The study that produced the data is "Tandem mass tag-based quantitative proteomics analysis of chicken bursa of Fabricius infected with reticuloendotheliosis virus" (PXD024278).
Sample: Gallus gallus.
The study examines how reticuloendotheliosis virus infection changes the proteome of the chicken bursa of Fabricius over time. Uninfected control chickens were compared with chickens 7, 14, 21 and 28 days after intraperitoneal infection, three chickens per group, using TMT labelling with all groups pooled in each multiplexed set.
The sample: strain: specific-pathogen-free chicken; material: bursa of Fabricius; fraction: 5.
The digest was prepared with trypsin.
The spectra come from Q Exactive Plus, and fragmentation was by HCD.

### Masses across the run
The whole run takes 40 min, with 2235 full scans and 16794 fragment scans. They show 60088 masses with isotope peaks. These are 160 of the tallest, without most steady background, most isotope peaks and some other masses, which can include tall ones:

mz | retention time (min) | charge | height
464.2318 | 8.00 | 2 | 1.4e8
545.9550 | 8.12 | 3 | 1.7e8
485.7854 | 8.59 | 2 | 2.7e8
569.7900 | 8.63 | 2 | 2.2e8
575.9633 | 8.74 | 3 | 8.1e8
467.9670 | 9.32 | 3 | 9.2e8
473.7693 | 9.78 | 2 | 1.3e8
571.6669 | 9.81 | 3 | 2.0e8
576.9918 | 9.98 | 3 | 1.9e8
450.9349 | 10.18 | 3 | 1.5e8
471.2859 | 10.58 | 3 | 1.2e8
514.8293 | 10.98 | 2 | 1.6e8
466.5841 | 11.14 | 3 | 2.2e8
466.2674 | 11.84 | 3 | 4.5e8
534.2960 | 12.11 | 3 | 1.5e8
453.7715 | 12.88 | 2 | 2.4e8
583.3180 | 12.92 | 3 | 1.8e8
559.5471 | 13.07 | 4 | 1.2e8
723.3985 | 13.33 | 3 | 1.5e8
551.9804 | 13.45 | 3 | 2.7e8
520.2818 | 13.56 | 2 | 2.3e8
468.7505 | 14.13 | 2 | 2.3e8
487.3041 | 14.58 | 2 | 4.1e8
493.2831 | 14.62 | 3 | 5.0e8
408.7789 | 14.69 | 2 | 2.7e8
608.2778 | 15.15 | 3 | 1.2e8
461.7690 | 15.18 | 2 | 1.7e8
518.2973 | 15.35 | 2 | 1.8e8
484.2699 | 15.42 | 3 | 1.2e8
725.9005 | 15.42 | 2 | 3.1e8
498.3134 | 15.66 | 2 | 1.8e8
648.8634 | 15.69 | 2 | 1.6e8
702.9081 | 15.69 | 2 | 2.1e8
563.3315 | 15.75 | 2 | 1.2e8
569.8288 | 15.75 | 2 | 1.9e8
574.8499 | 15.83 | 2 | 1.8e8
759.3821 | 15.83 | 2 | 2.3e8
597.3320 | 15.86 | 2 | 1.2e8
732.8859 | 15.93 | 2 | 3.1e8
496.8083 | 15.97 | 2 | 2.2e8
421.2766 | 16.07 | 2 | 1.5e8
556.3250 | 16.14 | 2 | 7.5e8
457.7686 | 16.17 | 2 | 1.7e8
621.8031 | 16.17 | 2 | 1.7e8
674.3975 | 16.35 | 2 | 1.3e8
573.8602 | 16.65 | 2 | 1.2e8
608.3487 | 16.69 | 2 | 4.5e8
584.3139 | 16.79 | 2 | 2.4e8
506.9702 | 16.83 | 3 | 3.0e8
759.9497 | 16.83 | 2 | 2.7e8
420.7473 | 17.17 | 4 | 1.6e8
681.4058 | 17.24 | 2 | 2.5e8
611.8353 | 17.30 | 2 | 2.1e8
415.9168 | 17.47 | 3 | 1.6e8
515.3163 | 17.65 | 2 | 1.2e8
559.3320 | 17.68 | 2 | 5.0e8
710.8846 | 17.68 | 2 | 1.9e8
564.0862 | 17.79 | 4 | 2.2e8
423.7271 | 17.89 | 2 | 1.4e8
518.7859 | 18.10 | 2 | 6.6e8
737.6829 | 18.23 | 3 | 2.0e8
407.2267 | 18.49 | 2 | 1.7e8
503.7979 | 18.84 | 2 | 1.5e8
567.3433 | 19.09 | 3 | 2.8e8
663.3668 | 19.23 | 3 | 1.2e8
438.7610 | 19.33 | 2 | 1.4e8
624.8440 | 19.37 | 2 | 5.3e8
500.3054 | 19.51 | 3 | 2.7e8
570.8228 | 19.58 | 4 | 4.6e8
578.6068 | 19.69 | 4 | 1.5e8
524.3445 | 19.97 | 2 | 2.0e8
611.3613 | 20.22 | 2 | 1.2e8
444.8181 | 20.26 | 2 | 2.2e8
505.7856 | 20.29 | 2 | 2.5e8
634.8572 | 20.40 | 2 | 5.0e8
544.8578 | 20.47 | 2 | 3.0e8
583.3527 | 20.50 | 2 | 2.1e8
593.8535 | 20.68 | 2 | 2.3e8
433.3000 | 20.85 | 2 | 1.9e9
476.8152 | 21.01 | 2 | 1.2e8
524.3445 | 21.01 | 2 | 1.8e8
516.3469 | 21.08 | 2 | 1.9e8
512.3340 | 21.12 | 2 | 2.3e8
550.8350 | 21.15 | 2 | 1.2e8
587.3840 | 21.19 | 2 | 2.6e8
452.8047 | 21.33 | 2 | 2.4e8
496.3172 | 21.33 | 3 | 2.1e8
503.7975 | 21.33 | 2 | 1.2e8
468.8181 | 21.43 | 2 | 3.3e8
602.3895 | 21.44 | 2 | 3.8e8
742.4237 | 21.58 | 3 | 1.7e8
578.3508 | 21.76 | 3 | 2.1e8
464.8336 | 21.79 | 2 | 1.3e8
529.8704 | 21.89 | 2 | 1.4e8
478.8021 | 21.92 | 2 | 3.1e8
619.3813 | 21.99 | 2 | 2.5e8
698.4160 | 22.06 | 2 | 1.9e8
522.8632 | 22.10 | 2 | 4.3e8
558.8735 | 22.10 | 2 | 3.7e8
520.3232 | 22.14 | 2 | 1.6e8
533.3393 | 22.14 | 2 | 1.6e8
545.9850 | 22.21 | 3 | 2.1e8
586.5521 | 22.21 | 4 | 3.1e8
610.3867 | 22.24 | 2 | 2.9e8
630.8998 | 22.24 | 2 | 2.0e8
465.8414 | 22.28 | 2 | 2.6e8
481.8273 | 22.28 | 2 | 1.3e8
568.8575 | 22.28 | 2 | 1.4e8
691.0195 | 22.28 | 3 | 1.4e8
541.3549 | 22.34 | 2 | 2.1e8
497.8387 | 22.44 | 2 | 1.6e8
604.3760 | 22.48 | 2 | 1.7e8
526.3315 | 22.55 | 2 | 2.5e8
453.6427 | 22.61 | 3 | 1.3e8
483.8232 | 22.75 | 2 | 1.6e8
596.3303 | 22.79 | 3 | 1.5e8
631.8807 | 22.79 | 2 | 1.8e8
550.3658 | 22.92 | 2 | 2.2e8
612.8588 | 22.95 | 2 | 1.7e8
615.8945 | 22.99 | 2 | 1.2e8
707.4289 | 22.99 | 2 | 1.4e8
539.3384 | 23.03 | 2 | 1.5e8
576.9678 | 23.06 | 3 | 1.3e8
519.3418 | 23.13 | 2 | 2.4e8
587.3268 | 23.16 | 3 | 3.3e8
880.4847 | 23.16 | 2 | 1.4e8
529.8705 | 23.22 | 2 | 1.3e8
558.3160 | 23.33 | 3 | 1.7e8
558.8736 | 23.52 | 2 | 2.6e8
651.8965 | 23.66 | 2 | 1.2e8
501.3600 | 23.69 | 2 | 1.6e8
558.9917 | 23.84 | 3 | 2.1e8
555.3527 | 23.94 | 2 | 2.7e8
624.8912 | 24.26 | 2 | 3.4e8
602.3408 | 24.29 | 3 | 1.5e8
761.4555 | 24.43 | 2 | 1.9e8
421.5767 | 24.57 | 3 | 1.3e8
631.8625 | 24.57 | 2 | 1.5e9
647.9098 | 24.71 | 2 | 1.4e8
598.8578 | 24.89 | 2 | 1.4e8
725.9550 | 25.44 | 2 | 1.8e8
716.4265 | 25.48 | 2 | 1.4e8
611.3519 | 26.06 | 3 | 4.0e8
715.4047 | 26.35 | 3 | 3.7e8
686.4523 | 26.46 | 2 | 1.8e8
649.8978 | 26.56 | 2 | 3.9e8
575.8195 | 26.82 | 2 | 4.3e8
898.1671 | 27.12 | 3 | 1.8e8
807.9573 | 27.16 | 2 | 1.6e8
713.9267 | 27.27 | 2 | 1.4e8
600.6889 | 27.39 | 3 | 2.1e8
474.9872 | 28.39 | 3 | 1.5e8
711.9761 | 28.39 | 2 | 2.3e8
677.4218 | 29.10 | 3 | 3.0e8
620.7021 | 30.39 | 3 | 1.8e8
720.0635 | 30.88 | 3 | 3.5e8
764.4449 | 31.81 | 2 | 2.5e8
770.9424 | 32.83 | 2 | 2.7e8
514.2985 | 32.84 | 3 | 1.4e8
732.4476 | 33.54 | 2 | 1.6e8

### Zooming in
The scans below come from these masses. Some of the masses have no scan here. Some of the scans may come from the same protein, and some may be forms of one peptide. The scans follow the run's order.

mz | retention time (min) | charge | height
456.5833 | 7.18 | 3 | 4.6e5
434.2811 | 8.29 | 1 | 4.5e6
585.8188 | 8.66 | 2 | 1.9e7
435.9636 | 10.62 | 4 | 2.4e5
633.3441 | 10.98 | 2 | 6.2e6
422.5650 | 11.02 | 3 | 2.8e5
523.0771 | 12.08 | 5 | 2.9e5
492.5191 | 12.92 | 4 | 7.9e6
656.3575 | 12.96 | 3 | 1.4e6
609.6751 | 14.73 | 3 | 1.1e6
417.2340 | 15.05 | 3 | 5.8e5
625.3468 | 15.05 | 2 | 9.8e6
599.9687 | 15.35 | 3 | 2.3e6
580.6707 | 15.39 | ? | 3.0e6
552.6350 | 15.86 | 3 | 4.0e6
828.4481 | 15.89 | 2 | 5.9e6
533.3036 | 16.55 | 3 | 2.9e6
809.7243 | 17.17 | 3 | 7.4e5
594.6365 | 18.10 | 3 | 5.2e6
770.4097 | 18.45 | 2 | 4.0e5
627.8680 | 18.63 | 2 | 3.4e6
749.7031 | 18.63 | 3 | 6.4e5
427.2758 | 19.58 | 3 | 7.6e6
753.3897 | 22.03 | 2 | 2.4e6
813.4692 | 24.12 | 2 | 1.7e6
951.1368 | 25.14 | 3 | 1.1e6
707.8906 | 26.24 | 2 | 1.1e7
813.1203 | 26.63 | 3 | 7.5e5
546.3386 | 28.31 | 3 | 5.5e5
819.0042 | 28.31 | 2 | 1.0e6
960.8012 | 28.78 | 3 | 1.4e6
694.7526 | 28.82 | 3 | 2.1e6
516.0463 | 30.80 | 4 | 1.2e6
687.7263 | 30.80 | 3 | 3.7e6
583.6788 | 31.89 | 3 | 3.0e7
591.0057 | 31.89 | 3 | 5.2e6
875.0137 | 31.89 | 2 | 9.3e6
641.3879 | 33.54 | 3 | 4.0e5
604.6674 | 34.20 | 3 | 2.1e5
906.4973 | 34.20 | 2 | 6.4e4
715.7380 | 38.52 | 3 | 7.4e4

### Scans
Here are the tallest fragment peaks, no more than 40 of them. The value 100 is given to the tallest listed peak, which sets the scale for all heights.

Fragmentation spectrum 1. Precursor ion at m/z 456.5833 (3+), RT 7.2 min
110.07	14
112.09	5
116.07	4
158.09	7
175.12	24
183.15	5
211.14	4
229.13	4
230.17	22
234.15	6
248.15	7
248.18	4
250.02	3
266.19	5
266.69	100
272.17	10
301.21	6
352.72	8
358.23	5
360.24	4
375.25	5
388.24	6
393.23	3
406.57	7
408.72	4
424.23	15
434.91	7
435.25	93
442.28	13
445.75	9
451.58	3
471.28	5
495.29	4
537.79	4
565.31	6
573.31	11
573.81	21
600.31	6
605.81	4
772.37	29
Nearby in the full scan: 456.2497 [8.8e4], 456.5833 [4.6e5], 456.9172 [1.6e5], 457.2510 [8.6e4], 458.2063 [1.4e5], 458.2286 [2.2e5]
Fragment ions:
- 175.12: y1 +R
- 266.69: y2++ +K(+229.16)
- 352.72: y4++ +GD
- 301.21: b1 +(+229.16)-A
- 388.24: b2 +S
- 158.09: y1-NH3
- 408.72: y5-NH3++
- 471.28: b3-CH4SO
- 600.31: b4-CH4SO
- 772.37: b6-CH4SO
- 360.24: a2
- 435.25: parent-CH4SO+++
- 112.09: imm(R-NH3)
- 230.17: tag ion
Match: (+229.16)-ASM(+15.99)EGDK(+229.16)R, probability 99%

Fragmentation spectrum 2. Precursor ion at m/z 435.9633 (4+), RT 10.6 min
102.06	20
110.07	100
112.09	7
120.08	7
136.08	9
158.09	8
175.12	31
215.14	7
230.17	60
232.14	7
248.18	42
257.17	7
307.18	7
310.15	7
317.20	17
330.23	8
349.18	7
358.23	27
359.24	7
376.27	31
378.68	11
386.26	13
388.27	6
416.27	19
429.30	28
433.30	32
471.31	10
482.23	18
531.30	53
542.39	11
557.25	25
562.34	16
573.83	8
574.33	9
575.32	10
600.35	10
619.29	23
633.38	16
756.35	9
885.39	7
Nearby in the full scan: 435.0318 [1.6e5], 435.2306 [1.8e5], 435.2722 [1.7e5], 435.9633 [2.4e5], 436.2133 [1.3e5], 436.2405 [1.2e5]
Fragment ions:
- 175.12: y1 +R
- 232.14: y2 +G
- 482.23: y4 +SY
- 619.29: y5 +H
- 310.15: y5++
- 756.35: y6 +H
- 378.68: y6++
- 885.39: y7 +E
- 557.25: y9++ +PM
- 317.20: b1 +(+229.16)-S
- 416.27: b2 +V
- 531.30: b3 +D
- 158.09: y1-NH3
- 388.27: a2
- 102.06: imm(E)
- 110.07: imm(H)
- 112.09: imm(R-NH3)
- 136.08: imm(Y)
- 230.17: tag ion
Match: (+229.16)-SVDPPMEHHSYGR, probability 99%

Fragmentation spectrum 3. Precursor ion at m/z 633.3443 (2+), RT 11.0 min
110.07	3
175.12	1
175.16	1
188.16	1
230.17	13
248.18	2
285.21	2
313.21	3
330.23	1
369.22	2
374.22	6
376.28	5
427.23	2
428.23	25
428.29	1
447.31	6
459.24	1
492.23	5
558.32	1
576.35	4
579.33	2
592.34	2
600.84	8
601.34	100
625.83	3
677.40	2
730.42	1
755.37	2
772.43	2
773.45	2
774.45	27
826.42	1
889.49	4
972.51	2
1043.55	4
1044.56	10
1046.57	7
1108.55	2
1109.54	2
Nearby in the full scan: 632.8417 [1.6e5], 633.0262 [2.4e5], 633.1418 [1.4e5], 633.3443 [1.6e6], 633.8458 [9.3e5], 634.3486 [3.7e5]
Fragment ions:
- 376.28: y1 +K(+229.16)
- 447.31: y2 +A
- 576.35: y3 +E
- 677.40: y4 +T
- 774.45: y5 +P
- 889.49: y6 +D
- 492.23: b2 +(+229.16)-M(+15.99)D
- 428.23: b2-CH4SO
- 755.37: b5-CH4SO
- 826.42: b6-CH4SO
- 601.34: parent-CH4SO++
- 230.17: tag ion
Match: (+229.16)-M(+15.99)DPTEAK(+229.16), probability 99%

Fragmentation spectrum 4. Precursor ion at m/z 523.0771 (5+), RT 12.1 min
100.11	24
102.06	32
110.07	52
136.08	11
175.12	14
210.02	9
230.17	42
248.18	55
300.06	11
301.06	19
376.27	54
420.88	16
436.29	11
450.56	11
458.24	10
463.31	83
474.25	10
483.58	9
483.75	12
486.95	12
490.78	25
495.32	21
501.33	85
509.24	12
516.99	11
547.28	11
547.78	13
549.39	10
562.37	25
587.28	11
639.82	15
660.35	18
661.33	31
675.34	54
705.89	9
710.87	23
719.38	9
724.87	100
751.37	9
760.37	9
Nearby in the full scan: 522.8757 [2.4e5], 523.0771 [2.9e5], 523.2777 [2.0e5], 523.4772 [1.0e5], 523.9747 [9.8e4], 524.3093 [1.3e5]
Fragment ions:
- 376.27: y1 +K(+229.16)
- 463.31: y2 +S
- 562.37: y3 +V
- 483.75: b7++
- 547.78: b8++ +Q
- 639.82: b10++ +PS
- 675.34: b11++ +A
- 450.56: b11+++
- 724.87: b12++ +V
- 483.58: b12+++
- 102.06: imm(E)
- 110.07: imm(H)
- 230.17: tag ion
Match: (+229.16)-SSDGRPHQPSAVPTGSEEVSK(+229.16) picked at isotope +1, probability 90%

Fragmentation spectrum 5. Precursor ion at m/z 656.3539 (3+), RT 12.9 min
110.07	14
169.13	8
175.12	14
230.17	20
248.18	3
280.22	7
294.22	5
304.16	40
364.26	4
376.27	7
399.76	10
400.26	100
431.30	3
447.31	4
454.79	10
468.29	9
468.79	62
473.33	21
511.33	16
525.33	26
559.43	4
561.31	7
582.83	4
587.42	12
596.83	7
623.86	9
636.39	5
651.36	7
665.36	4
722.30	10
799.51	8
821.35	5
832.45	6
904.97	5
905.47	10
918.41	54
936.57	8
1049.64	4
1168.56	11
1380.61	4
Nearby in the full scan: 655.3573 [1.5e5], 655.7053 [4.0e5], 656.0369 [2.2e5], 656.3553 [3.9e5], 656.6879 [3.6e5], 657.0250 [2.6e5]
Fragment ions:
- 175.12: y1 +R
- 304.16: y2 +E
- 722.30: y6
- 821.35: y7 +V
- 918.41: y8 +P
- 1168.56: y10 +HI
- 587.42: b1 +(+229.16)-K(+229.16)
- 294.22: b1++
- 799.51: b3 +PD
- 400.26: b3++
- 936.57: b4 +H
- 468.79: b4++
- 1049.64: b5 +I
- 525.33: b5++
- 832.45: b11++
- 559.43: a1
- 110.07: imm(H)
- 230.17: tag ion
Match: (+229.16)-K(+229.16)PDHIPVSSEDER, probability 90%

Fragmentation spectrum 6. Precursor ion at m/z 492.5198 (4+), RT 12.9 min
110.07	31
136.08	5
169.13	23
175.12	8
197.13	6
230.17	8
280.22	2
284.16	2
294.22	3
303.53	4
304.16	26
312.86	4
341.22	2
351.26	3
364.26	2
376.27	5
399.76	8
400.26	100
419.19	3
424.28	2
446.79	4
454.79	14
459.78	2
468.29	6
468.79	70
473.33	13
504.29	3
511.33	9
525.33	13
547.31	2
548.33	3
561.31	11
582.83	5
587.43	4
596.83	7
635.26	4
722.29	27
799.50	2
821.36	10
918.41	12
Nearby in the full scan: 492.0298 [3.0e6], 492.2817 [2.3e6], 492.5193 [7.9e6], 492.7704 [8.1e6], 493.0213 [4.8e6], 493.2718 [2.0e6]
The same neutral mass as scan 5, in a different charge state and at about the same time. Shared peaks include scan 5's b3++, b4++, b5++, y1, y2, y6, y7 and y8.
Fragment ions:
- 175.12: y1 +R
- 304.16: y2 +E
- 419.19: y3 +D
- 635.26: y5 +SE
- 722.29: y6 +S
- 821.36: y7 +V
- 918.41: y8 +P
- 587.43: b1 +(+229.16)-K(+229.16)
- 294.22: b1++
- 799.50: b3 +PD
- 400.26: b3++
- 468.79: b4++ +H
- 312.86: b4+++
- 525.33: b5++ +I
- 459.78: b4-H2O++
- 169.13: internal PV-CO
- 197.13: internal PV
- 284.16: internal PVS
- 110.07: imm(H)
- 230.17: tag ion
Match: (+229.16)-K(+229.16)PDHIPVSSEDER, probability 99%

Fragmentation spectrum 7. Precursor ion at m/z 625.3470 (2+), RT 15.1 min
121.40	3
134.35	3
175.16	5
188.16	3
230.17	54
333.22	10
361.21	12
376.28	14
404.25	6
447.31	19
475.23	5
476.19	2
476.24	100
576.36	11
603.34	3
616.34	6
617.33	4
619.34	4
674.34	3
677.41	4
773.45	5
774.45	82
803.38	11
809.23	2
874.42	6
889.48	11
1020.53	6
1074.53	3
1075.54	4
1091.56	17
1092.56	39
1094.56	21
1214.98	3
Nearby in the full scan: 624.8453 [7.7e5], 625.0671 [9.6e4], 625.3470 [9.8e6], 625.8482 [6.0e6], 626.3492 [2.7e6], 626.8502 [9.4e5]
Relative to scan 3, this peptide measures about 15.99 Da lighter. Shared peaks include scan 3's y1, y2, y3, y4, y5 and y6. Moved by the same mass: scan 3's b2 to 476.24.
Fragment ions:
- 376.28: y1 +K(+229.16)
- 447.31: y2 +A
- 576.36: y3 +E
- 677.41: y4 +T
- 774.45: y5 +P
- 889.48: y6 +D
- 361.21: b1 +(+229.16)-M
- 476.24: b2 +D
- 674.34: b4 +PT
- 803.38: b5 +E
- 874.42: b6 +A
- 333.22: a1
- 616.34: parent-H2O++
- 230.17: tag ion
Match: (+229.16)-MDPTEAK(+229.16), probability 99%

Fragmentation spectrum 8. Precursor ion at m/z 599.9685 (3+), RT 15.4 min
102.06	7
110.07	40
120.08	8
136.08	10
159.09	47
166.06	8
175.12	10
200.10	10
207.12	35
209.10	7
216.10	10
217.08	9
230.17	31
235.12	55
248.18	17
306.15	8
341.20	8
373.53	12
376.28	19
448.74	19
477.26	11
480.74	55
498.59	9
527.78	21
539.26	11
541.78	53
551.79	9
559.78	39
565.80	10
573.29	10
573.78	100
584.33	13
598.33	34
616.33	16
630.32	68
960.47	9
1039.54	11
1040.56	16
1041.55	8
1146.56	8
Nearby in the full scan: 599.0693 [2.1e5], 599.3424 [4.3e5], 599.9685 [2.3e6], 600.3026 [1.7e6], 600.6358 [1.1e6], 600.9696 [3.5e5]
Fragment ions:
- 539.26: y5
- 960.47: b6
- 480.74: b6++
- 1146.56: b7 +W
- 573.78: b7++
- 630.32: b8++ +I
- 216.10: y2-H2O
- 217.08: y2-NH3
- 200.10: internal AQ
- 207.12: internal PH-CO
- 209.10: internal HA
- 235.12: internal PH
- 306.15: internal PHA
- 110.07: imm(H)
- 159.09: imm(W)
- 230.17: tag ion
Match: (+229.16)-RPM(+15.99)DSQWIPHAQS, probability 90%

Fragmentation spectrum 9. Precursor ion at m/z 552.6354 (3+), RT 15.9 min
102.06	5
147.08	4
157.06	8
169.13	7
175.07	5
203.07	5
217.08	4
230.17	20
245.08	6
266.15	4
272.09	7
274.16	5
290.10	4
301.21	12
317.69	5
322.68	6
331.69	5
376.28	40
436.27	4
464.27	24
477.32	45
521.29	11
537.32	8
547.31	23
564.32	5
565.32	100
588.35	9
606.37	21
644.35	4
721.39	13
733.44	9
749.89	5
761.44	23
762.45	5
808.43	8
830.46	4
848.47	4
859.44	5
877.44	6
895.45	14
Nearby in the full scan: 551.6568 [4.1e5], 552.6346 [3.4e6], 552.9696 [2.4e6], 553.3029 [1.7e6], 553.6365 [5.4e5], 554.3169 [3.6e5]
Fragment ions:
- 376.28: y1 +K(+229.16)
- 477.32: y2 +T
- 606.37: y3 +E
- 721.39: y4 +D
- 808.43: y5 +S
- 895.45: y6 +S
- 301.21: b1 +(+229.16)-A
- 464.27: b2 +Y
- 565.32: b3 +T
- 761.44: b5 +PV
- 848.47: b6 +S
- 588.35: y3-H2O
- 877.44: y6-H2O
- 547.31: b3-H2O
- 644.35: b4-H2O
- 830.46: b6-H2O
- 436.27: a2
- 537.32: a3
- 733.44: a5
- 147.08: internal SS-CO
- 157.06: internal SS-H2O
- 175.07: internal SS
- 203.07: internal SD
- 217.08: internal DE-CO
- 245.08: internal DE
- 272.09: internal SSD-H2O
- 290.10: internal SSD
- 102.06: imm(E)
- 230.17: tag ion
Match: (+229.16)-AYTPVSSDETK(+229.16), probability 99%

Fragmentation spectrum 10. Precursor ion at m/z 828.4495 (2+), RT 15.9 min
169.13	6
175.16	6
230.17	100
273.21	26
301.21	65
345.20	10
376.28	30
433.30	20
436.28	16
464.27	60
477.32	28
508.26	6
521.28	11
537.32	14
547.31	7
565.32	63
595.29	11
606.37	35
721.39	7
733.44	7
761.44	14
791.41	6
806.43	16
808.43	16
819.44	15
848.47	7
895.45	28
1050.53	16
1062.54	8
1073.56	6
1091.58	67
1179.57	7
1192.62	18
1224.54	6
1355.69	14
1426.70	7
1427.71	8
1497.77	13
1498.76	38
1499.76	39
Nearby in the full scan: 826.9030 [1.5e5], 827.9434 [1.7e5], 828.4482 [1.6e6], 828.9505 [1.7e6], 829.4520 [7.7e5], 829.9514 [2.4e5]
Same neutral mass as scan 9, at another charge and at about the same time. The peaks in common include scan 9's b5, b6, y1, y2, y3, y4, y5 and y6.
Fragment ions:
- 376.28: y1 +K(+229.16)
- 477.32: y2 +T
- 606.37: y3 +E
- 721.39: y4 +D
- 808.43: y5 +S
- 895.45: y6 +S
- 1091.58: y8 +PV
- 1192.62: y9 +T
- 1355.69: y10 +Y
- 301.21: b1 +(+229.16)-A
- 464.27: b2 +Y
- 565.32: b3 +T
- 761.44: b5 +PV
- 848.47: b6 +S
- 1050.53: b8 +SD
- 1179.57: b9 +E
- 1073.56: y8-H2O
- 547.31: b3-H2O
- 273.21: a1
- 436.28: a2
- 537.32: a3
- 733.44: a5
- 819.44: parent-H2O++
- 230.17: tag ion
Match: (+229.16)-AYTPVSSDETK(+229.16), probability 99%
Probably mixed in: (+229.16)-DYSPVC(+57.02)GTDGK(+229.16), 2+, precursor 828.92. Ions: y2 433.30, b2 508.26, b3 595.29, b5 791.41, y8 1062.54, b9 1224.54

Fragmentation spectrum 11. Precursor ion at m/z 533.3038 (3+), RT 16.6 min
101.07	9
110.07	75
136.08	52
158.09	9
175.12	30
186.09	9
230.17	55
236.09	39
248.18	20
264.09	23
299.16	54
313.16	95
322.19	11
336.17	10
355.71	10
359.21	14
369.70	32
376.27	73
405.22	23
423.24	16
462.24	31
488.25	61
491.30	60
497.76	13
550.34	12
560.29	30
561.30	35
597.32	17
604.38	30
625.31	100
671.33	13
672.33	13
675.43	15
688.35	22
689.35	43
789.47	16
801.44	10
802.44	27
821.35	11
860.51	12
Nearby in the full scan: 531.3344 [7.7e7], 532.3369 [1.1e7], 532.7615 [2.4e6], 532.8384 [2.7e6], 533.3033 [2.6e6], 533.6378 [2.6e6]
Fragment ions:
- 376.27: y1 +K(+229.16)
- 491.30: y2 +D
- 604.38: y3 +L
- 675.43: y4 +A
- 789.47: y5 +N
- 860.51: y6 +A
- 359.21: b1 +(+229.16)-E
- 488.25: b2 +E
- 625.31: b3 +H
- 313.16: b3++
- 369.70: b4++ +L
- 405.22: b5++ +A
- 462.24: b6++ +N
- 497.76: b7++ +A
- 597.32: a3
- 158.09: internal AN-CO
- 186.09: internal AN
- 322.19: internal HLA
- 110.07: imm(H)
- 230.17: tag ion
Match: (+229.16)-EEHLANALDK(+229.16), probability 99%

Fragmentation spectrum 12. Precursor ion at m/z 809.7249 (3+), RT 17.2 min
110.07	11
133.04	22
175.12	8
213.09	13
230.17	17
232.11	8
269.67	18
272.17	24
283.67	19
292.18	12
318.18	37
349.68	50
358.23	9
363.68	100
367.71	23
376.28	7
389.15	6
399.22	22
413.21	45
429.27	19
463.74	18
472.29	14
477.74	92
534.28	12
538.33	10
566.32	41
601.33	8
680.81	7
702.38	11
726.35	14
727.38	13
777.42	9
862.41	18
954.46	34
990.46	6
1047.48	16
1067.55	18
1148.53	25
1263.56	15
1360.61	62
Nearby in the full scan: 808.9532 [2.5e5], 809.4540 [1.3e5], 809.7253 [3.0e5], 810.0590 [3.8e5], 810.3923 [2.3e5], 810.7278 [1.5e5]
Fragment ions:
- 175.12: y1 +R
- 272.17: y2 +P
- 472.29: y4 +SI
- 601.33: y5 +E
- 702.38: y6 +T
- 862.41: y7 +C(+57.02)
- 990.46: y8 +Q
- 1047.48: y9 +G
- 1148.53: y10 +T
- 1263.56: y11 +D
- 1360.61: y12 +P
- 680.81: y12++
- 358.23: b1 +(+229.16)-Q
- 429.27: b2 +A
- 566.32: b3 +H
- 283.67: b3++
- 726.35: b4 +C(+57.02)
- 363.68: b4++
- 413.21: b5++ +V
- 954.46: b6 +E
- 477.74: b6++
- 1067.55: b7 +L
- 534.28: b7++
- 538.33: a3
- 213.09: internal PD
- 389.15: internal C(+57.02)VE
- 110.07: imm(H)
- 133.04: imm(C(cam))
- 230.17: tag ion
Match: (+229.16)-QAHC(+57.02)VELPDTGQC(+57.02)TESIPR, probability 99%

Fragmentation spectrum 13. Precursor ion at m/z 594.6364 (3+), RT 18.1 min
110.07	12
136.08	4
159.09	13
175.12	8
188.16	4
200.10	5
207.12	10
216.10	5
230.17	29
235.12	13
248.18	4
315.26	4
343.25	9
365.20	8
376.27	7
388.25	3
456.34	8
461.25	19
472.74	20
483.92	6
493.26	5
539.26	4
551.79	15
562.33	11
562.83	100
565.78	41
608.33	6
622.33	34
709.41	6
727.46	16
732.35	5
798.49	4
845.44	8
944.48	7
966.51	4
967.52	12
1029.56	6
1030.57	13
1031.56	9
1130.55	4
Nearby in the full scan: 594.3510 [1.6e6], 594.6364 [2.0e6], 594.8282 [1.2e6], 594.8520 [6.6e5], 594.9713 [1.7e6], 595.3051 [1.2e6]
Relative to scan 8, the neutral mass is about 16.00 Da lighter. Shared peaks include scan 8's y5. Shifted by that mass, divided by the ion's charge: scan 8's b6 to 944.48, b6++ to 472.74, b7 to 1130.55, b7++ to 565.78, b8++ to 622.33.
Fragment ions:
- 539.26: y5
- 365.20: b4++
- 944.48: b6 +SQ
- 472.74: b6++
- 1130.55: b7 +W
- 565.78: b7++
- 622.33: b8++ +I
- 216.10: y2-H2O
- 110.07: imm(H)
- 159.09: imm(W)
- 230.17: tag ion
Match: (+229.16)-RPMDSQWIPHAQS, probability 90%

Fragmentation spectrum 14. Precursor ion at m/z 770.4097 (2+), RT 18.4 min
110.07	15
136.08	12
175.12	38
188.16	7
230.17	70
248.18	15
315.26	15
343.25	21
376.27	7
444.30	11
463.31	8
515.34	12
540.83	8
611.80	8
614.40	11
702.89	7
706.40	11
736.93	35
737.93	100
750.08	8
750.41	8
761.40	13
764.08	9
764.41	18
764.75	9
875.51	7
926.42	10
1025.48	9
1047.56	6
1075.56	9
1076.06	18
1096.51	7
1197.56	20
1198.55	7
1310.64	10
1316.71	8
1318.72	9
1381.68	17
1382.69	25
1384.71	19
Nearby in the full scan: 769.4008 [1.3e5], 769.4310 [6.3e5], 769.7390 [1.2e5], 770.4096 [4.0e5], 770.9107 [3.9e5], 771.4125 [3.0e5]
Fragment ions:
- 175.12: y1 +R
- 926.42: y8
- 1025.48: y9 +V
- 1096.51: y10 +A
- 1197.56: y11 +T
- 343.25: b1 +(+229.16)-L
- 444.30: b2 +T
- 515.34: b3 +A
- 614.40: b4 +V
- 315.26: a1
- 761.40: parent-H2O++
- 136.08: imm(Y)
- 230.17: tag ion
Match: (+229.16)-LTAVGC(+57.02)QSGYVR, probability 90%

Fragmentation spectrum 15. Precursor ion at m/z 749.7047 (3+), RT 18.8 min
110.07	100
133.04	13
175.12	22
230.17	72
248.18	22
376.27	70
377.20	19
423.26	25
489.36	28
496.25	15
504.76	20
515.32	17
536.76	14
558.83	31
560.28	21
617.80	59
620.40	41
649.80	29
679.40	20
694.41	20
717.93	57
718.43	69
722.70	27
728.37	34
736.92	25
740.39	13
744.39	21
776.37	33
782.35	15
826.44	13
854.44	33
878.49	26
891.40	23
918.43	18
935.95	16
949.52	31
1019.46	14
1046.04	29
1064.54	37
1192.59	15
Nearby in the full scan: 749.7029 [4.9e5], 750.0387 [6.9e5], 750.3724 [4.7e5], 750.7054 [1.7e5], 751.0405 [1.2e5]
Fragment ions:
- 376.27: y1 +K(+229.16)
- 489.36: y2 +L
- 620.40: y3 +M
- 878.49: y5 +EE
- 949.52: y6 +A
- 1064.54: y7 +D
- 1192.59: y8 +Q
- 935.95: y14++
- 377.20: b1 +(+229.16)-M(+15.99)
- 918.43: b6
- 649.80: b9++ +HQD
- 694.41: b5-CH4SO
- 740.39: b5-H2O
- 854.44: b6-CH4SO
- 728.37: parent-CH4SO+++
- 110.07: imm(H)
- 133.04: imm(C(cam))
- 230.17: tag ion
Match: (+229.16)-M(+15.99)PNIGC(+57.02)HQDAEEMLK(+229.16), probability 99%

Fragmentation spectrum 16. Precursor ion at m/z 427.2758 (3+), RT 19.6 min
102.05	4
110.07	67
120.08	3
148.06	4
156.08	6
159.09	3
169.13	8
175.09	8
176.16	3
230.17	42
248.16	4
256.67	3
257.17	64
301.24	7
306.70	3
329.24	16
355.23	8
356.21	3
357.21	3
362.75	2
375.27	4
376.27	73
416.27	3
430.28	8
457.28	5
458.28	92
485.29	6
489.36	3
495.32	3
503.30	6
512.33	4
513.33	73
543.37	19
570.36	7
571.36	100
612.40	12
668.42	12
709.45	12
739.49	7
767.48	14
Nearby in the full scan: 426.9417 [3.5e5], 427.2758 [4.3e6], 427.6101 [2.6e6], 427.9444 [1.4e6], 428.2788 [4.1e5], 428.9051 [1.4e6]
Fragment ions:
- 376.27: y1 +K(+229.16)
- 513.33: y2 +H
- 257.17: y2++
- 612.40: y3 +V
- 306.70: y3++
- 709.45: y4 +P
- 355.23: y4++
- 329.24: b1 +(+229.16)-V
- 458.28: b2 +E
- 571.36: b3 +I
- 668.42: b4 +P
- 767.48: b5 +V
- 495.32: y2-H2O
- 301.24: a1
- 430.28: a2
- 543.37: a3
- 739.49: a5
- 102.05: imm(E)
- 110.07: imm(H)
- 230.17: tag ion
Match: (+229.16)-VEIPVHK(+229.16), probability 99%

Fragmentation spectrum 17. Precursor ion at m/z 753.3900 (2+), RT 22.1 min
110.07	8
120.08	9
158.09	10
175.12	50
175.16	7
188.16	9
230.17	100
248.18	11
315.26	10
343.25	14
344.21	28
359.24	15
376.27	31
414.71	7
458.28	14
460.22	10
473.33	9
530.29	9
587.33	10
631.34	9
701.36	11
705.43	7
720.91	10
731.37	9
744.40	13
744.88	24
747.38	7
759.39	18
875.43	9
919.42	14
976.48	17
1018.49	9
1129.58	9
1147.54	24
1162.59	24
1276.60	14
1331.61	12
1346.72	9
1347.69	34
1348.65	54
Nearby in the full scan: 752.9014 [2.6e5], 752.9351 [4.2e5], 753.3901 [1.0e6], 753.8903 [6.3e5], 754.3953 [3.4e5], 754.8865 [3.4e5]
Fragment ions:
- 175.12: y1 +R
- 359.24: y3 +LA
- 747.38: y6 +C(+57.02)VE
- 875.43: y7 +Q
- 976.48: y8 +T
- 1162.59: y9 +W
- 344.21: b1 +(+229.16)-N
- 530.29: b2 +W
- 631.34: b3 +T
- 759.39: b4 +Q
- 919.42: b5 +C(+57.02)
- 1018.49: b6 +V
- 1147.54: b7 +E
- 158.09: y1-NH3
- 744.88: parent-NH3++
- 230.17: tag ion
Match: (+229.16)-NWTQC(+57.02)VELAR, probability 99%

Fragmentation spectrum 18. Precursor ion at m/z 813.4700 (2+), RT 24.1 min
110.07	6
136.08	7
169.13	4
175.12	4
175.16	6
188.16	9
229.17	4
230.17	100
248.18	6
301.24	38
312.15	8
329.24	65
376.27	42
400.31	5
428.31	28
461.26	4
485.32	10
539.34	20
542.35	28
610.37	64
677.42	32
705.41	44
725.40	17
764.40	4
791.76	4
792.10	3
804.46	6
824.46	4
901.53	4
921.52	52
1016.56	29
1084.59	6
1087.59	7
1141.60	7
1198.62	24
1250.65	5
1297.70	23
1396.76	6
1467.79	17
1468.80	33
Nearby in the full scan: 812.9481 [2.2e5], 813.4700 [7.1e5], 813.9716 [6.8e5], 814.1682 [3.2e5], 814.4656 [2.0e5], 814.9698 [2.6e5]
Fragment ions:
- 376.27: y1 +K(+229.16)
- 539.34: y2 +Y
- 610.37: y3 +A
- 725.40: y4 +D
- 921.52: y6 +PV
- 461.26: y6++
- 1084.59: y7 +Y
- 1141.60: y8 +G
- 1198.62: y9 +G
- 1297.70: y10 +V
- 329.24: b1 +(+229.16)-V
- 428.31: b2 +V
- 485.32: b3 +G
- 542.35: b4 +G
- 705.41: b5 +Y
- 901.53: b7 +PV
- 1016.56: b8 +D
- 1087.59: b9 +A
- 1250.65: b10 +Y
- 301.24: a1
- 400.31: a2
- 677.42: a5
- 804.46: parent-H2O++
- 312.15: internal PVD
- 136.08: imm(Y)
- 230.17: tag ion
Match: (+229.16)-VVGGYPVDAYK(+229.16), probability 99%

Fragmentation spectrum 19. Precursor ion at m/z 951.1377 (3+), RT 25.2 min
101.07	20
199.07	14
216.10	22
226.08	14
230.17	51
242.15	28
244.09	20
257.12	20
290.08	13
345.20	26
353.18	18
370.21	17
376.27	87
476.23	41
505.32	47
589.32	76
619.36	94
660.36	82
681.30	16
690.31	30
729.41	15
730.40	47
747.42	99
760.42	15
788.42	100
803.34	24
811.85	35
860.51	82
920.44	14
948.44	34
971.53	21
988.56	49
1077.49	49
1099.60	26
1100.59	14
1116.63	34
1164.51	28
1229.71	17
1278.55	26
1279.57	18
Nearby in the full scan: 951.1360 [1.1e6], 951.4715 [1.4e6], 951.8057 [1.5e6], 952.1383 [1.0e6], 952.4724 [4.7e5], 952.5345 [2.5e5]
Fragment ions:
- 376.27: y1 +K(+229.16)
- 505.32: y2 +E
- 619.36: y3 +N
- 747.42: y4 +Q
- 860.51: y5 +L
- 988.56: y6 +Q
- 1116.63: y7 +Q
- 1229.71: y8 +L
- 345.20: b1 +(+229.16)-D
- 476.23: b2 +M
- 589.32: b3 +L
- 660.36: b4 +A
- 788.42: b5 +Q
- 948.44: b6 +C(+57.02)
- 1077.49: b7 +E
- 1164.51: b8 +S
- 1278.55: b9 +N
- 729.41: y4-H2O
- 730.40: y4-NH3
- 971.53: y6-NH3
- 1099.60: y7-NH3
- 760.42: a5
- 216.10: internal NT
- 226.08: internal NE-H2O
- 242.15: internal LQ
- 244.09: internal NE
- 257.12: internal QQ
- 290.08: internal C(+57.02)E
- 370.21: internal LQQ
- 101.07: imm(Q)
- 230.17: tag ion
Match: (+229.16)-DMLAQC(+57.02)ESNTNELQQLQNEK(+229.16), probability 99%

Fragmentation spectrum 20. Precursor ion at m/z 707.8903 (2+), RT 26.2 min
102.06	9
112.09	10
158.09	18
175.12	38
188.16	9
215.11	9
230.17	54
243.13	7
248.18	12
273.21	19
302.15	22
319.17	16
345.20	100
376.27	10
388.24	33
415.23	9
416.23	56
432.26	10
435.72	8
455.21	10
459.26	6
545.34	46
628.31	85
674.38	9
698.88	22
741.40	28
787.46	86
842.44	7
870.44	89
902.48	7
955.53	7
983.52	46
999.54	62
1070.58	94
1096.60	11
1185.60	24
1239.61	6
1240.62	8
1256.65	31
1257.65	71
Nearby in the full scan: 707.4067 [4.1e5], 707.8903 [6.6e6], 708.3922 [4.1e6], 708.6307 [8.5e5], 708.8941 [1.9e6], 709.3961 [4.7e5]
Fragment ions:
- 175.12: y1 +R
- 319.17: y3 +SG
- 432.26: y4 +L
- 545.34: y5 +L
- 674.38: y6 +E
- 787.46: y7 +L
- 999.54: y9 +PD
- 1070.58: y10 +A
- 345.20: b1 +(+229.16)-D
- 416.23: b2 +A
- 628.31: b4 +PD
- 741.40: b5 +L
- 870.44: b6 +E
- 983.52: b7 +L
- 1096.60: b8 +L
- 158.09: y1-NH3
- 215.11: y2-NH3
- 302.15: y3-NH3
- 415.23: y4-NH3
- 388.24: a2
- 842.44: a6
- 955.53: a7
- 698.88: parent-H2O++
- 243.13: internal LE
- 455.21: internal PDLE
- 102.06: imm(E)
- 112.09: imm(R-NH3)
- 230.17: tag ion
Match: (+229.16)-DAPDLELLSGR, probability 99%

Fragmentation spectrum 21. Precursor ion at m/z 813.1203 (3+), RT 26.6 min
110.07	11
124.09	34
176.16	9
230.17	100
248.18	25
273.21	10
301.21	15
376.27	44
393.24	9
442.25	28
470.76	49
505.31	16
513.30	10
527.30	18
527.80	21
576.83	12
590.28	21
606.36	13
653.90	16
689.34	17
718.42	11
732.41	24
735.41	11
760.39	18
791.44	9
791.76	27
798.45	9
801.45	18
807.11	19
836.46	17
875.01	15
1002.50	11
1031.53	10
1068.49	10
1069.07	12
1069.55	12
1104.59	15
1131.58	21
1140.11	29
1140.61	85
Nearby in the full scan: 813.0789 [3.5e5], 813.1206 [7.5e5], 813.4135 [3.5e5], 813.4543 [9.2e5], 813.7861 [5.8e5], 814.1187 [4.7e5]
Fragment ions:
- 376.27: y1 +K(+229.16)
- 505.31: y2 +E
- 606.36: y3 +T
- 735.41: y4 +E
- 836.46: y5 +T
- 653.90: y7++ +IK(+229.16)
- 718.42: y8++ +E
- 875.01: y11++ +ALE
- 1069.07: y14++ +C(+57.02)EV
- 301.21: b1 +(+229.16)-A
- 590.28: b3 +C(+57.02)E
- 689.34: b4 +V
- 760.39: b5 +A
- 1002.50: b7 +LE
- 801.45: b10++ +EIK(+229.16)
- 1031.53: b14++
- 273.21: a1
- 807.11: parent-H2O+++
- 230.17: tag ion
Match: (+229.16)-AC(+57.02)EVALEEIK(+229.16)TETEK(+229.16), probability 99%

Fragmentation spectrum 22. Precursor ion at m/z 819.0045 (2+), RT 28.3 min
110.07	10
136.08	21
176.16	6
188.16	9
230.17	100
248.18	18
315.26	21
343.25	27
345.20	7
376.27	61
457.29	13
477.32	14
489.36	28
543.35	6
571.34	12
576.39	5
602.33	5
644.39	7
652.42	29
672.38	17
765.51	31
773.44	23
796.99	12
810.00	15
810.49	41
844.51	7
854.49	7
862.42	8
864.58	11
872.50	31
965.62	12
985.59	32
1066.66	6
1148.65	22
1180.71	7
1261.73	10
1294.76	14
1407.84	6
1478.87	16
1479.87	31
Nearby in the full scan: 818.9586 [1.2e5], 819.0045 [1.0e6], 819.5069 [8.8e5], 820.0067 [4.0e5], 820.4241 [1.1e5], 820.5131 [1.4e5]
Fragment ions:
- 376.27: y1 +K(+229.16)
- 489.36: y2 +L
- 652.42: y3 +Y
- 765.51: y4 +L
- 864.58: y5 +V
- 965.62: y6 +T
- 1066.66: y7 +T
- 1180.71: y8 +N
- 1294.76: y9 +N
- 343.25: b1 +(+229.16)-L
- 457.29: b2 +N
- 571.34: b3 +N
- 672.38: b4 +T
- 773.44: b5 +T
- 872.50: b6 +V
- 985.59: b7 +L
- 1148.65: b8 +Y
- 1261.73: b9 +L
- 854.49: b6-H2O
- 315.26: a1
- 543.35: a3
- 644.39: a4
- 844.51: a6
- 810.00: parent-H2O++
- 810.49: parent-NH3++
- 136.08: imm(Y)
- 230.17: tag ion
Match: (+229.16)-LNNTTVLYLK(+229.16), probability 99%

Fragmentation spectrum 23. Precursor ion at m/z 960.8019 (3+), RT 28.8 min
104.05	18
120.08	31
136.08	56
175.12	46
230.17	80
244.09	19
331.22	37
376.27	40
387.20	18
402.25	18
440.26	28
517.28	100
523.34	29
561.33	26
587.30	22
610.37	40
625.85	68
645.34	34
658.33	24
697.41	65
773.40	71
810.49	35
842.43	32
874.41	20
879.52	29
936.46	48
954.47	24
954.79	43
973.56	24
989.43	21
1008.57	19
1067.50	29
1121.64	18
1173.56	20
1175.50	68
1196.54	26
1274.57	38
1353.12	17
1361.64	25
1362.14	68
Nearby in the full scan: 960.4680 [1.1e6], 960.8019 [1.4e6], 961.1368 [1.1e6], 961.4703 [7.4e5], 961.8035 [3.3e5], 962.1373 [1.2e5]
Fragment ions:
- 175.12: y1 +R
- 879.52: y5
- 440.26: y5++
- 1008.57: y6 +E
- 1121.64: y7 +L
- 561.33: y7++
- 625.85: y8++ +E
- 842.43: y12++
- 331.22: b1 +(+229.16)-T
- 402.25: b2 +A
- 517.28: b3 +D
- 645.34: b4 +Q
- 773.40: b5 +Q
- 936.46: b6 +Y
- 1067.50: b7 +M
- 1196.54: b8 +E
- 954.47: parent-H2O+++
- 954.79: parent-NH3+++
- 244.09: internal DQ
- 104.05: imm(M)
- 120.08: imm(F)
- 136.08: imm(Y)
- 230.17: tag ion
Match: (+229.16)-TADQQYMEGFNDELEAFK(+229.16)ER picked at isotope +1, probability 99%

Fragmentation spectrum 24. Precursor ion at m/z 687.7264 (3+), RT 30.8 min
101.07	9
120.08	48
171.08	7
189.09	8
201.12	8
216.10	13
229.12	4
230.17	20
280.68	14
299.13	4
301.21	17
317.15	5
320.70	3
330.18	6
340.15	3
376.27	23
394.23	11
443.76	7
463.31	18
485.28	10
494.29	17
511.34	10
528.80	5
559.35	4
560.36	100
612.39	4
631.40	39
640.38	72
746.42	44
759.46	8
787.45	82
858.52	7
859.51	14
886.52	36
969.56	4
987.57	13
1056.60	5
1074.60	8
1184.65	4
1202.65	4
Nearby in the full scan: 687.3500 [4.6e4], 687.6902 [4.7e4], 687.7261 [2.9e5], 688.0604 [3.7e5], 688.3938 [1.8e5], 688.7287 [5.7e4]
Fragment ions:
- 376.27: y1 +K(+229.16)
- 463.31: y2 +S
- 560.36: y3 +P
- 280.68: y3++
- 631.40: y4 +A
- 746.42: y5 +D
- 859.51: y6 +I
- 494.29: y7++ +Q
- 301.21: b1 +(+229.16)-A
- 511.34: b3 +PL
- 640.38: b4 +E
- 787.45: b5 +F
- 886.52: b6 +V
- 987.57: b7 +T
- 1074.60: b8 +S
- 1202.65: b9 +Q
- 485.28: y7-H2O++
- 528.80: y8-H2O++
- 969.56: b7-H2O
- 1056.60: b8-H2O
- 1184.65: b9-H2O
- 612.39: a4
- 759.46: a5
- 858.52: a6
- 171.08: internal TS-H2O
- 189.09: internal TS
- 201.12: internal VT
- 216.10: internal SQ
- 229.12: internal ID
- 299.13: internal TSQ-H2O
- 317.15: internal TSQ
- 101.07: imm(Q)
- 120.08: imm(F)
- 230.17: tag ion
Match: (+229.16)-APLEFVTSQIDAPSK(+229.16), probability 99%

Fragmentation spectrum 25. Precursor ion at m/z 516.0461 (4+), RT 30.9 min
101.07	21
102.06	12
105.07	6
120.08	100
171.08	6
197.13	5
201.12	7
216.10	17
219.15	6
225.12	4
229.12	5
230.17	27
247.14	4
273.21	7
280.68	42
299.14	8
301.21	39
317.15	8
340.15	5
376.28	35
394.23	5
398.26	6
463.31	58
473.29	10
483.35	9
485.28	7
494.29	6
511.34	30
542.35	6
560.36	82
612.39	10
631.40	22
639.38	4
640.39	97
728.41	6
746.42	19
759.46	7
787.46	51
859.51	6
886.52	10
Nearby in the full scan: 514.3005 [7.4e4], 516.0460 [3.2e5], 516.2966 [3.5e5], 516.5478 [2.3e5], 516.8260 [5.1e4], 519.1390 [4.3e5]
Same neutral mass as scan 24, at another charge and at about the same time. Recurring here: that scan's y1, y2, y3, y3++, y4, y5, y6 and y7++.
Fragment ions:
- 376.28: y1 +K(+229.16)
- 463.31: y2 +S
- 560.36: y3 +P
- 280.68: y3++
- 631.40: y4 +A
- 746.42: y5 +D
- 859.51: y6 +I
- 494.29: y7++ +Q
- 301.21: b1 +(+229.16)-A
- 398.26: b2 +P
- 511.34: b3 +L
- 640.39: b4 +E
- 787.46: b5 +F
- 886.52: b6 +V
- 542.35: y3-H2O
- 728.41: y5-H2O
- 485.28: y7-H2O++
- 273.21: a1
- 483.35: a3
- 612.39: a4
- 759.46: a5
- 201.12: internal VT
- 216.10: internal SQ
- 219.15: internal FV-CO
- 229.12: internal ID
- 247.14: internal FV
- 299.14: internal TSQ-H2O
- 317.15: internal TSQ
- 101.07: imm(Q)
- 102.06: imm(E)
- 120.08: imm(F)
- 230.17: tag ion
Match: (+229.16)-APLEFVTSQIDAPSK(+229.16), probability 99%

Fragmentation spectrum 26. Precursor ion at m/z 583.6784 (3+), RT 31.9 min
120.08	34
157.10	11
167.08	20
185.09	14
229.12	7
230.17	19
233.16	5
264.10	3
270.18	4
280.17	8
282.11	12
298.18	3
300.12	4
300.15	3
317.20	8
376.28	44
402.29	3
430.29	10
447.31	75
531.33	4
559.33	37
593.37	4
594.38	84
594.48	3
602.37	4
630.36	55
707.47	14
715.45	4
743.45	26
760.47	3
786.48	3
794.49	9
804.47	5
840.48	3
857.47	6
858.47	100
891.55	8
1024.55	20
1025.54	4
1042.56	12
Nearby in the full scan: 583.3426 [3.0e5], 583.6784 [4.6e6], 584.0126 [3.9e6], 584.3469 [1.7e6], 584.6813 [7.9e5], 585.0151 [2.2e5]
Fragment ions:
- 376.28: y1 +K(+229.16)
- 447.31: y2 +A
- 594.38: y3 +F
- 707.47: y4 +L
- 794.49: y5 +S
- 891.55: y6 +P
- 317.20: b1 +(+229.16)-S
- 430.29: b2 +L
- 559.33: b3 +E
- 630.36: b4 +A
- 743.45: b5 +L
- 858.47: b6 +D
- 1042.56: b8 +PS
- 1024.55: b8-H2O
- 402.29: a2
- 531.33: a3
- 602.37: a4
- 715.45: a5
- 157.10: internal PS-CO
- 167.08: internal PS-H2O
- 185.09: internal PS
- 229.12: internal LD
- 280.17: internal PSL-H2O
- 282.11: internal DPS-H2O
- 298.18: internal PSL
- 300.12: internal DPS
- 300.15: internal ALD
- 120.08: imm(F)
- 230.17: tag ion
Match: (+229.16)-SLEALDPSLFAK(+229.16), probability 99%

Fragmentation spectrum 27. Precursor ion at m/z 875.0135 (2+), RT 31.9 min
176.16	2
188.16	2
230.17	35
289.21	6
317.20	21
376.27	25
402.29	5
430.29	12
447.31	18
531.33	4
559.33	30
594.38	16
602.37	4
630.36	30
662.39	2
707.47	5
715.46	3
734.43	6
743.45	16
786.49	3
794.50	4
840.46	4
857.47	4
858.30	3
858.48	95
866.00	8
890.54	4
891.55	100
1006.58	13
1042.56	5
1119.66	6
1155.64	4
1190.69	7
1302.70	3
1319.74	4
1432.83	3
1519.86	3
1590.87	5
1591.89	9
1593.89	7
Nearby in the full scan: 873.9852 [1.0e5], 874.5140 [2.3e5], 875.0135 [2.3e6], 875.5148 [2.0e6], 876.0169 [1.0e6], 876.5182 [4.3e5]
Same neutral mass as scan 26, in a different charge state and at about the same time. Shared peaks include scan 26's b6, b8, y1, y2, y3, y4, y5 and y6.
Fragment ions:
- 376.27: y1 +K(+229.16)
- 447.31: y2 +A
- 594.38: y3 +F
- 707.47: y4 +L
- 794.50: y5 +S
- 891.55: y6 +P
- 1006.58: y7 +D
- 1119.66: y8 +L
- 1190.69: y9 +A
- 1319.74: y10 +E
- 1432.83: y11 +L
- 317.20: b1 +(+229.16)-S
- 430.29: b2 +L
- 559.33: b3 +E
- 630.36: b4 +A
- 743.45: b5 +L
- 858.48: b6 +D
- 1042.56: b8 +PS
- 1155.64: b9 +L
- 1302.70: b10 +F
- 840.46: b6-H2O
- 289.21: a1
- 402.29: a2
- 531.33: a3
- 602.37: a4
- 715.46: a5
- 866.00: parent-H2O++
- 230.17: tag ion
Match: (+229.16)-SLEALDPSLFAK(+229.16), probability 99%

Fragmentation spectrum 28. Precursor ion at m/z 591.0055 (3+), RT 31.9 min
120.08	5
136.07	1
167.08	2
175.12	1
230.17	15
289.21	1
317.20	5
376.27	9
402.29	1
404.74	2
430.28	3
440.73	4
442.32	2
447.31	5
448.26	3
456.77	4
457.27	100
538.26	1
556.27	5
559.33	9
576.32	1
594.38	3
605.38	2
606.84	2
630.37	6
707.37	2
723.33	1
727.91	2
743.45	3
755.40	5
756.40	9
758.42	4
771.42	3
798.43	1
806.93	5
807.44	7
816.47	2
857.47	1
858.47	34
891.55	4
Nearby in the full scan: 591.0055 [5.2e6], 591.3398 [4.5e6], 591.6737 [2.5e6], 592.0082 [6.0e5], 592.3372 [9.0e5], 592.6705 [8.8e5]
Fragment ions: none
Match: unassigned

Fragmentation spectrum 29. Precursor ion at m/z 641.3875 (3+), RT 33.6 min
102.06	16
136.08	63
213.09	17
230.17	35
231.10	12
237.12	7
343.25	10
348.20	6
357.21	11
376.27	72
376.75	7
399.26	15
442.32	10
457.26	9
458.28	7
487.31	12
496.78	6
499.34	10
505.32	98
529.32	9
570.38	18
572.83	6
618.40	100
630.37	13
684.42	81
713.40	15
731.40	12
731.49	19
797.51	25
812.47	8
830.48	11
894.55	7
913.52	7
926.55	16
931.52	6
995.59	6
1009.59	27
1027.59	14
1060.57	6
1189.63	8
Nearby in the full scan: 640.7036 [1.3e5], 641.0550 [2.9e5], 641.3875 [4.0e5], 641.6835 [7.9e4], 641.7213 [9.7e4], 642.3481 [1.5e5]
Fragment ions:
- 376.27: y1 +K(+229.16)
- 505.32: y2 +E
- 618.40: y3 +I
- 343.25: b1 +(+229.16)-L
- 458.28: b2 +D
- 630.37: b4 +TA
- 830.48: b6 +SI
- 931.52: b7 +T
- 487.31: y2-H2O
- 812.47: b6-H2O
- 913.52: b7-H2O
- 457.26: internal ITIE
- 102.06: imm(E)
- 230.17: tag ion
Match: (+229.16)-LDTASITGTITIEK(+229.16) picked at isotope +1, probability 85%

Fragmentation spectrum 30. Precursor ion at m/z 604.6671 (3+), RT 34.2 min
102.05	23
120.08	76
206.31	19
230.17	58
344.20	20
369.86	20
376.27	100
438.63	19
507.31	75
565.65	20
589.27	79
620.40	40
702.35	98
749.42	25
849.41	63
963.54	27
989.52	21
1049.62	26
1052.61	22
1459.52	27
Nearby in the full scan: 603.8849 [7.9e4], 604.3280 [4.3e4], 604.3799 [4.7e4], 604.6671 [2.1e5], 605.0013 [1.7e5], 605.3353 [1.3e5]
Fragment ions:
- 376.27: y1 +K(+229.16)
- 507.31: y2 +M
- 620.40: y3 +L
- 589.27: b3 +(+229.16)-EDD
- 702.35: b4 +I
- 102.05: imm(E)
- 120.08: imm(F)
- 230.17: tag ion
Match: (+229.16)-EDDIFLTELMK(+229.16), probability 99%

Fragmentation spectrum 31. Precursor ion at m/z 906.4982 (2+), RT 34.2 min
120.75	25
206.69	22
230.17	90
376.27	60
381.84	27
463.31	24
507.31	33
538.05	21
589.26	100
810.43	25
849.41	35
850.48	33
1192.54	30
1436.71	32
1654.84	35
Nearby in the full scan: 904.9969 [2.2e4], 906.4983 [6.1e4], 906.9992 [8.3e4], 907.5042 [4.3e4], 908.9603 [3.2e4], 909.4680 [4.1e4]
Same neutral mass as scan 30, at another charge and at about the same time. Recurring here: scan 30's b3, y1 and y2.
Fragment ions:
- 376.27: y1 +K(+229.16)
- 507.31: y2 +M
- 850.48: y5 +TEL
- 589.26: b3 +(+229.16)-EDD
- 849.41: b5 +IF
- 1436.71: b10
- 230.17: tag ion
Match: (+229.16)-EDDIFLTELMK(+229.16), probability 99%

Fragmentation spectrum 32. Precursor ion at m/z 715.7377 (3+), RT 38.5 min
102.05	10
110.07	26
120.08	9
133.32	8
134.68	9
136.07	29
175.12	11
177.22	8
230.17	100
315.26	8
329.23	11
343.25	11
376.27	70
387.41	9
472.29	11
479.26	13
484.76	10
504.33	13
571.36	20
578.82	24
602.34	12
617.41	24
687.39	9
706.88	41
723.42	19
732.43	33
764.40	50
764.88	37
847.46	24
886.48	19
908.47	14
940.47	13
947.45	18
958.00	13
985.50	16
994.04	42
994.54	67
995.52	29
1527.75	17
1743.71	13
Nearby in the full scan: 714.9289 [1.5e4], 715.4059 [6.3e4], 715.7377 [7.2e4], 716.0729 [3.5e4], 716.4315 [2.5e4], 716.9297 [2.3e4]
Fragment ions: none
Match: unassigned

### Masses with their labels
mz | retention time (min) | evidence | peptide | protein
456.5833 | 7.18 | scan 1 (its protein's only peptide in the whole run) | (+229.16)-ASM(+15.99)EGDK(+229.16)R | IKBKG (rests on one peptide)
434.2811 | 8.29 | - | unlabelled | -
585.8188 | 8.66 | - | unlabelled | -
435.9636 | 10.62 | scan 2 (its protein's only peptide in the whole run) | (+229.16)-SVDPPMEHHSYGR | OLFML2A (rests on one peptide)
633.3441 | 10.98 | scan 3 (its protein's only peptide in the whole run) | (+229.16)-M(+15.99)DPTEAK(+229.16) | CDC37 (rests on one peptide)
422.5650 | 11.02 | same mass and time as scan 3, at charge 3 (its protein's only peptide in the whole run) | (+229.16)-M(+15.99)DPTEAK(+229.16) | CDC37 (rests on one peptide)
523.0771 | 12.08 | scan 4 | (+229.16)-SSDGRPHQPSAVPTGSEEVSK(+229.16) picked at isotope +1 | ARFGEF1
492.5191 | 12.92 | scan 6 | (+229.16)-K(+229.16)PDHIPVSSEDER | UBA6
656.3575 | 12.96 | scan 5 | (+229.16)-K(+229.16)PDHIPVSSEDER | UBA6
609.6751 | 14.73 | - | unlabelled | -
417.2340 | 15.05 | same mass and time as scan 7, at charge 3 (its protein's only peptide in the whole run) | (+229.16)-MDPTEAK(+229.16) | CDC37 (rests on one peptide)
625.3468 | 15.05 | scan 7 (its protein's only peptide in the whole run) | (+229.16)-MDPTEAK(+229.16) | CDC37 (rests on one peptide)
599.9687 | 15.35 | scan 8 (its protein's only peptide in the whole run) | (+229.16)-RPM(+15.99)DSQWIPHAQS | STAT5A (rests on one peptide)
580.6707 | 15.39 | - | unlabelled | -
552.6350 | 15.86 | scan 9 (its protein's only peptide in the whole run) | (+229.16)-AYTPVSSDETK(+229.16) | CYB5R2 (rests on one peptide)
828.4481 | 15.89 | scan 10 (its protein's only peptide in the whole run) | (+229.16)-AYTPVSSDETK(+229.16) | CYB5R2 (rests on one peptide)
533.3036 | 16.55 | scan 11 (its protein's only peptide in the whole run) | (+229.16)-EEHLANALDK(+229.16) | Glutathione S-transferase (Q08392) (rests on one peptide)
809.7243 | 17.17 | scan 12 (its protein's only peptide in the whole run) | (+229.16)-QAHC(+57.02)VELPDTGQC(+57.02)TESIPR | SPINT1 (rests on one peptide)
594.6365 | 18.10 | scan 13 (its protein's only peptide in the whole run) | (+229.16)-RPMDSQWIPHAQS | STAT5A (rests on one peptide)
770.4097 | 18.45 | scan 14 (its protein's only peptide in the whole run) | (+229.16)-LTAVGC(+57.02)QSGYVR | KPTN (rests on one peptide)
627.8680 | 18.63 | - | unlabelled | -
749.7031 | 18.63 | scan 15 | (+229.16)-M(+15.99)PNIGC(+57.02)HQDAEEMLK(+229.16) | UBA6
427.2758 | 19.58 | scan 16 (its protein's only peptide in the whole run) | (+229.16)-VEIPVHK(+229.16) | TMPPE (rests on one peptide)
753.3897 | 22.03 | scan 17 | (+229.16)-NWTQC(+57.02)VELAR | UBA6
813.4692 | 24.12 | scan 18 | (+229.16)-VVGGYPVDAYK(+229.16) | UBA6
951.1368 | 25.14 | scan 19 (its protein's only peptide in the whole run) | (+229.16)-DMLAQC(+57.02)ESNTNELQQLQNEK(+229.16) | STK10 (rests on one peptide)
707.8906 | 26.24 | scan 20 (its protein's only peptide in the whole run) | (+229.16)-DAPDLELLSGR | FKBP8 (rests on one peptide)
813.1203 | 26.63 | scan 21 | (+229.16)-AC(+57.02)EVALEEIK(+229.16)TETEK(+229.16) | ARFGEF1
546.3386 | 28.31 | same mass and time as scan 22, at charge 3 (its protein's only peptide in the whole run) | (+229.16)-LNNTTVLYLK(+229.16) | RRAGC (rests on one peptide)
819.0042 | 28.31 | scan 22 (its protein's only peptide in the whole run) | (+229.16)-LNNTTVLYLK(+229.16) | RRAGC (rests on one peptide)
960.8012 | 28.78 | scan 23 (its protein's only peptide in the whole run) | (+229.16)-TADQQYMEGFNDELEAFK(+229.16)ER picked at isotope +1 | CDC37 (rests on one peptide)
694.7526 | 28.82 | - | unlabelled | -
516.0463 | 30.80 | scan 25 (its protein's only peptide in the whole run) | (+229.16)-APLEFVTSQIDAPSK(+229.16) | ADPGK (rests on one peptide)
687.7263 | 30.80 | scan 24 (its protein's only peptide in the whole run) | (+229.16)-APLEFVTSQIDAPSK(+229.16) | ADPGK (rests on one peptide)
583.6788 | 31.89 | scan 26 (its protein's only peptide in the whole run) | (+229.16)-SLEALDPSLFAK(+229.16) | SF3A3 (rests on one peptide)
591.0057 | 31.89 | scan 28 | unlabelled | -
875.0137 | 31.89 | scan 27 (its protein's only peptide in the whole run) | (+229.16)-SLEALDPSLFAK(+229.16) | SF3A3 (rests on one peptide)
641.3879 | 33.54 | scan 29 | (+229.16)-LDTASITGTITIEK(+229.16) picked at isotope +1 | -
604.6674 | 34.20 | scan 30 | (+229.16)-EDDIFLTELMK(+229.16) | ANKFY1
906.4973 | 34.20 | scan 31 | (+229.16)-EDDIFLTELMK(+229.16) | ANKFY1
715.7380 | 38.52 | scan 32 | unlabelled | -

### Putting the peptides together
- Scans 3, 7 and 23: 2 peptides of Hsp90 co-chaperone Cdc37 (CDC37, O57476). These scans cover residues 248-267 and 329-335 of its 393 residues.
- Scans 4 and 21: 2 peptides of ARF guanine nucleotide exchange factor 1 (ARFGEF1, A0A8V0XC58). These scans cover residues 50-64 and 1592-1612 of its 1860 residues.
- Scans 5, 6, 15, 17 and 18: 4 peptides of Ubiquitin-like modifier-activating enzyme 6 (UBA6, A0A8V0XNP1). These scans cover residues 328-342, 681-690, 796-808 and 898-908 of its 1038 residues.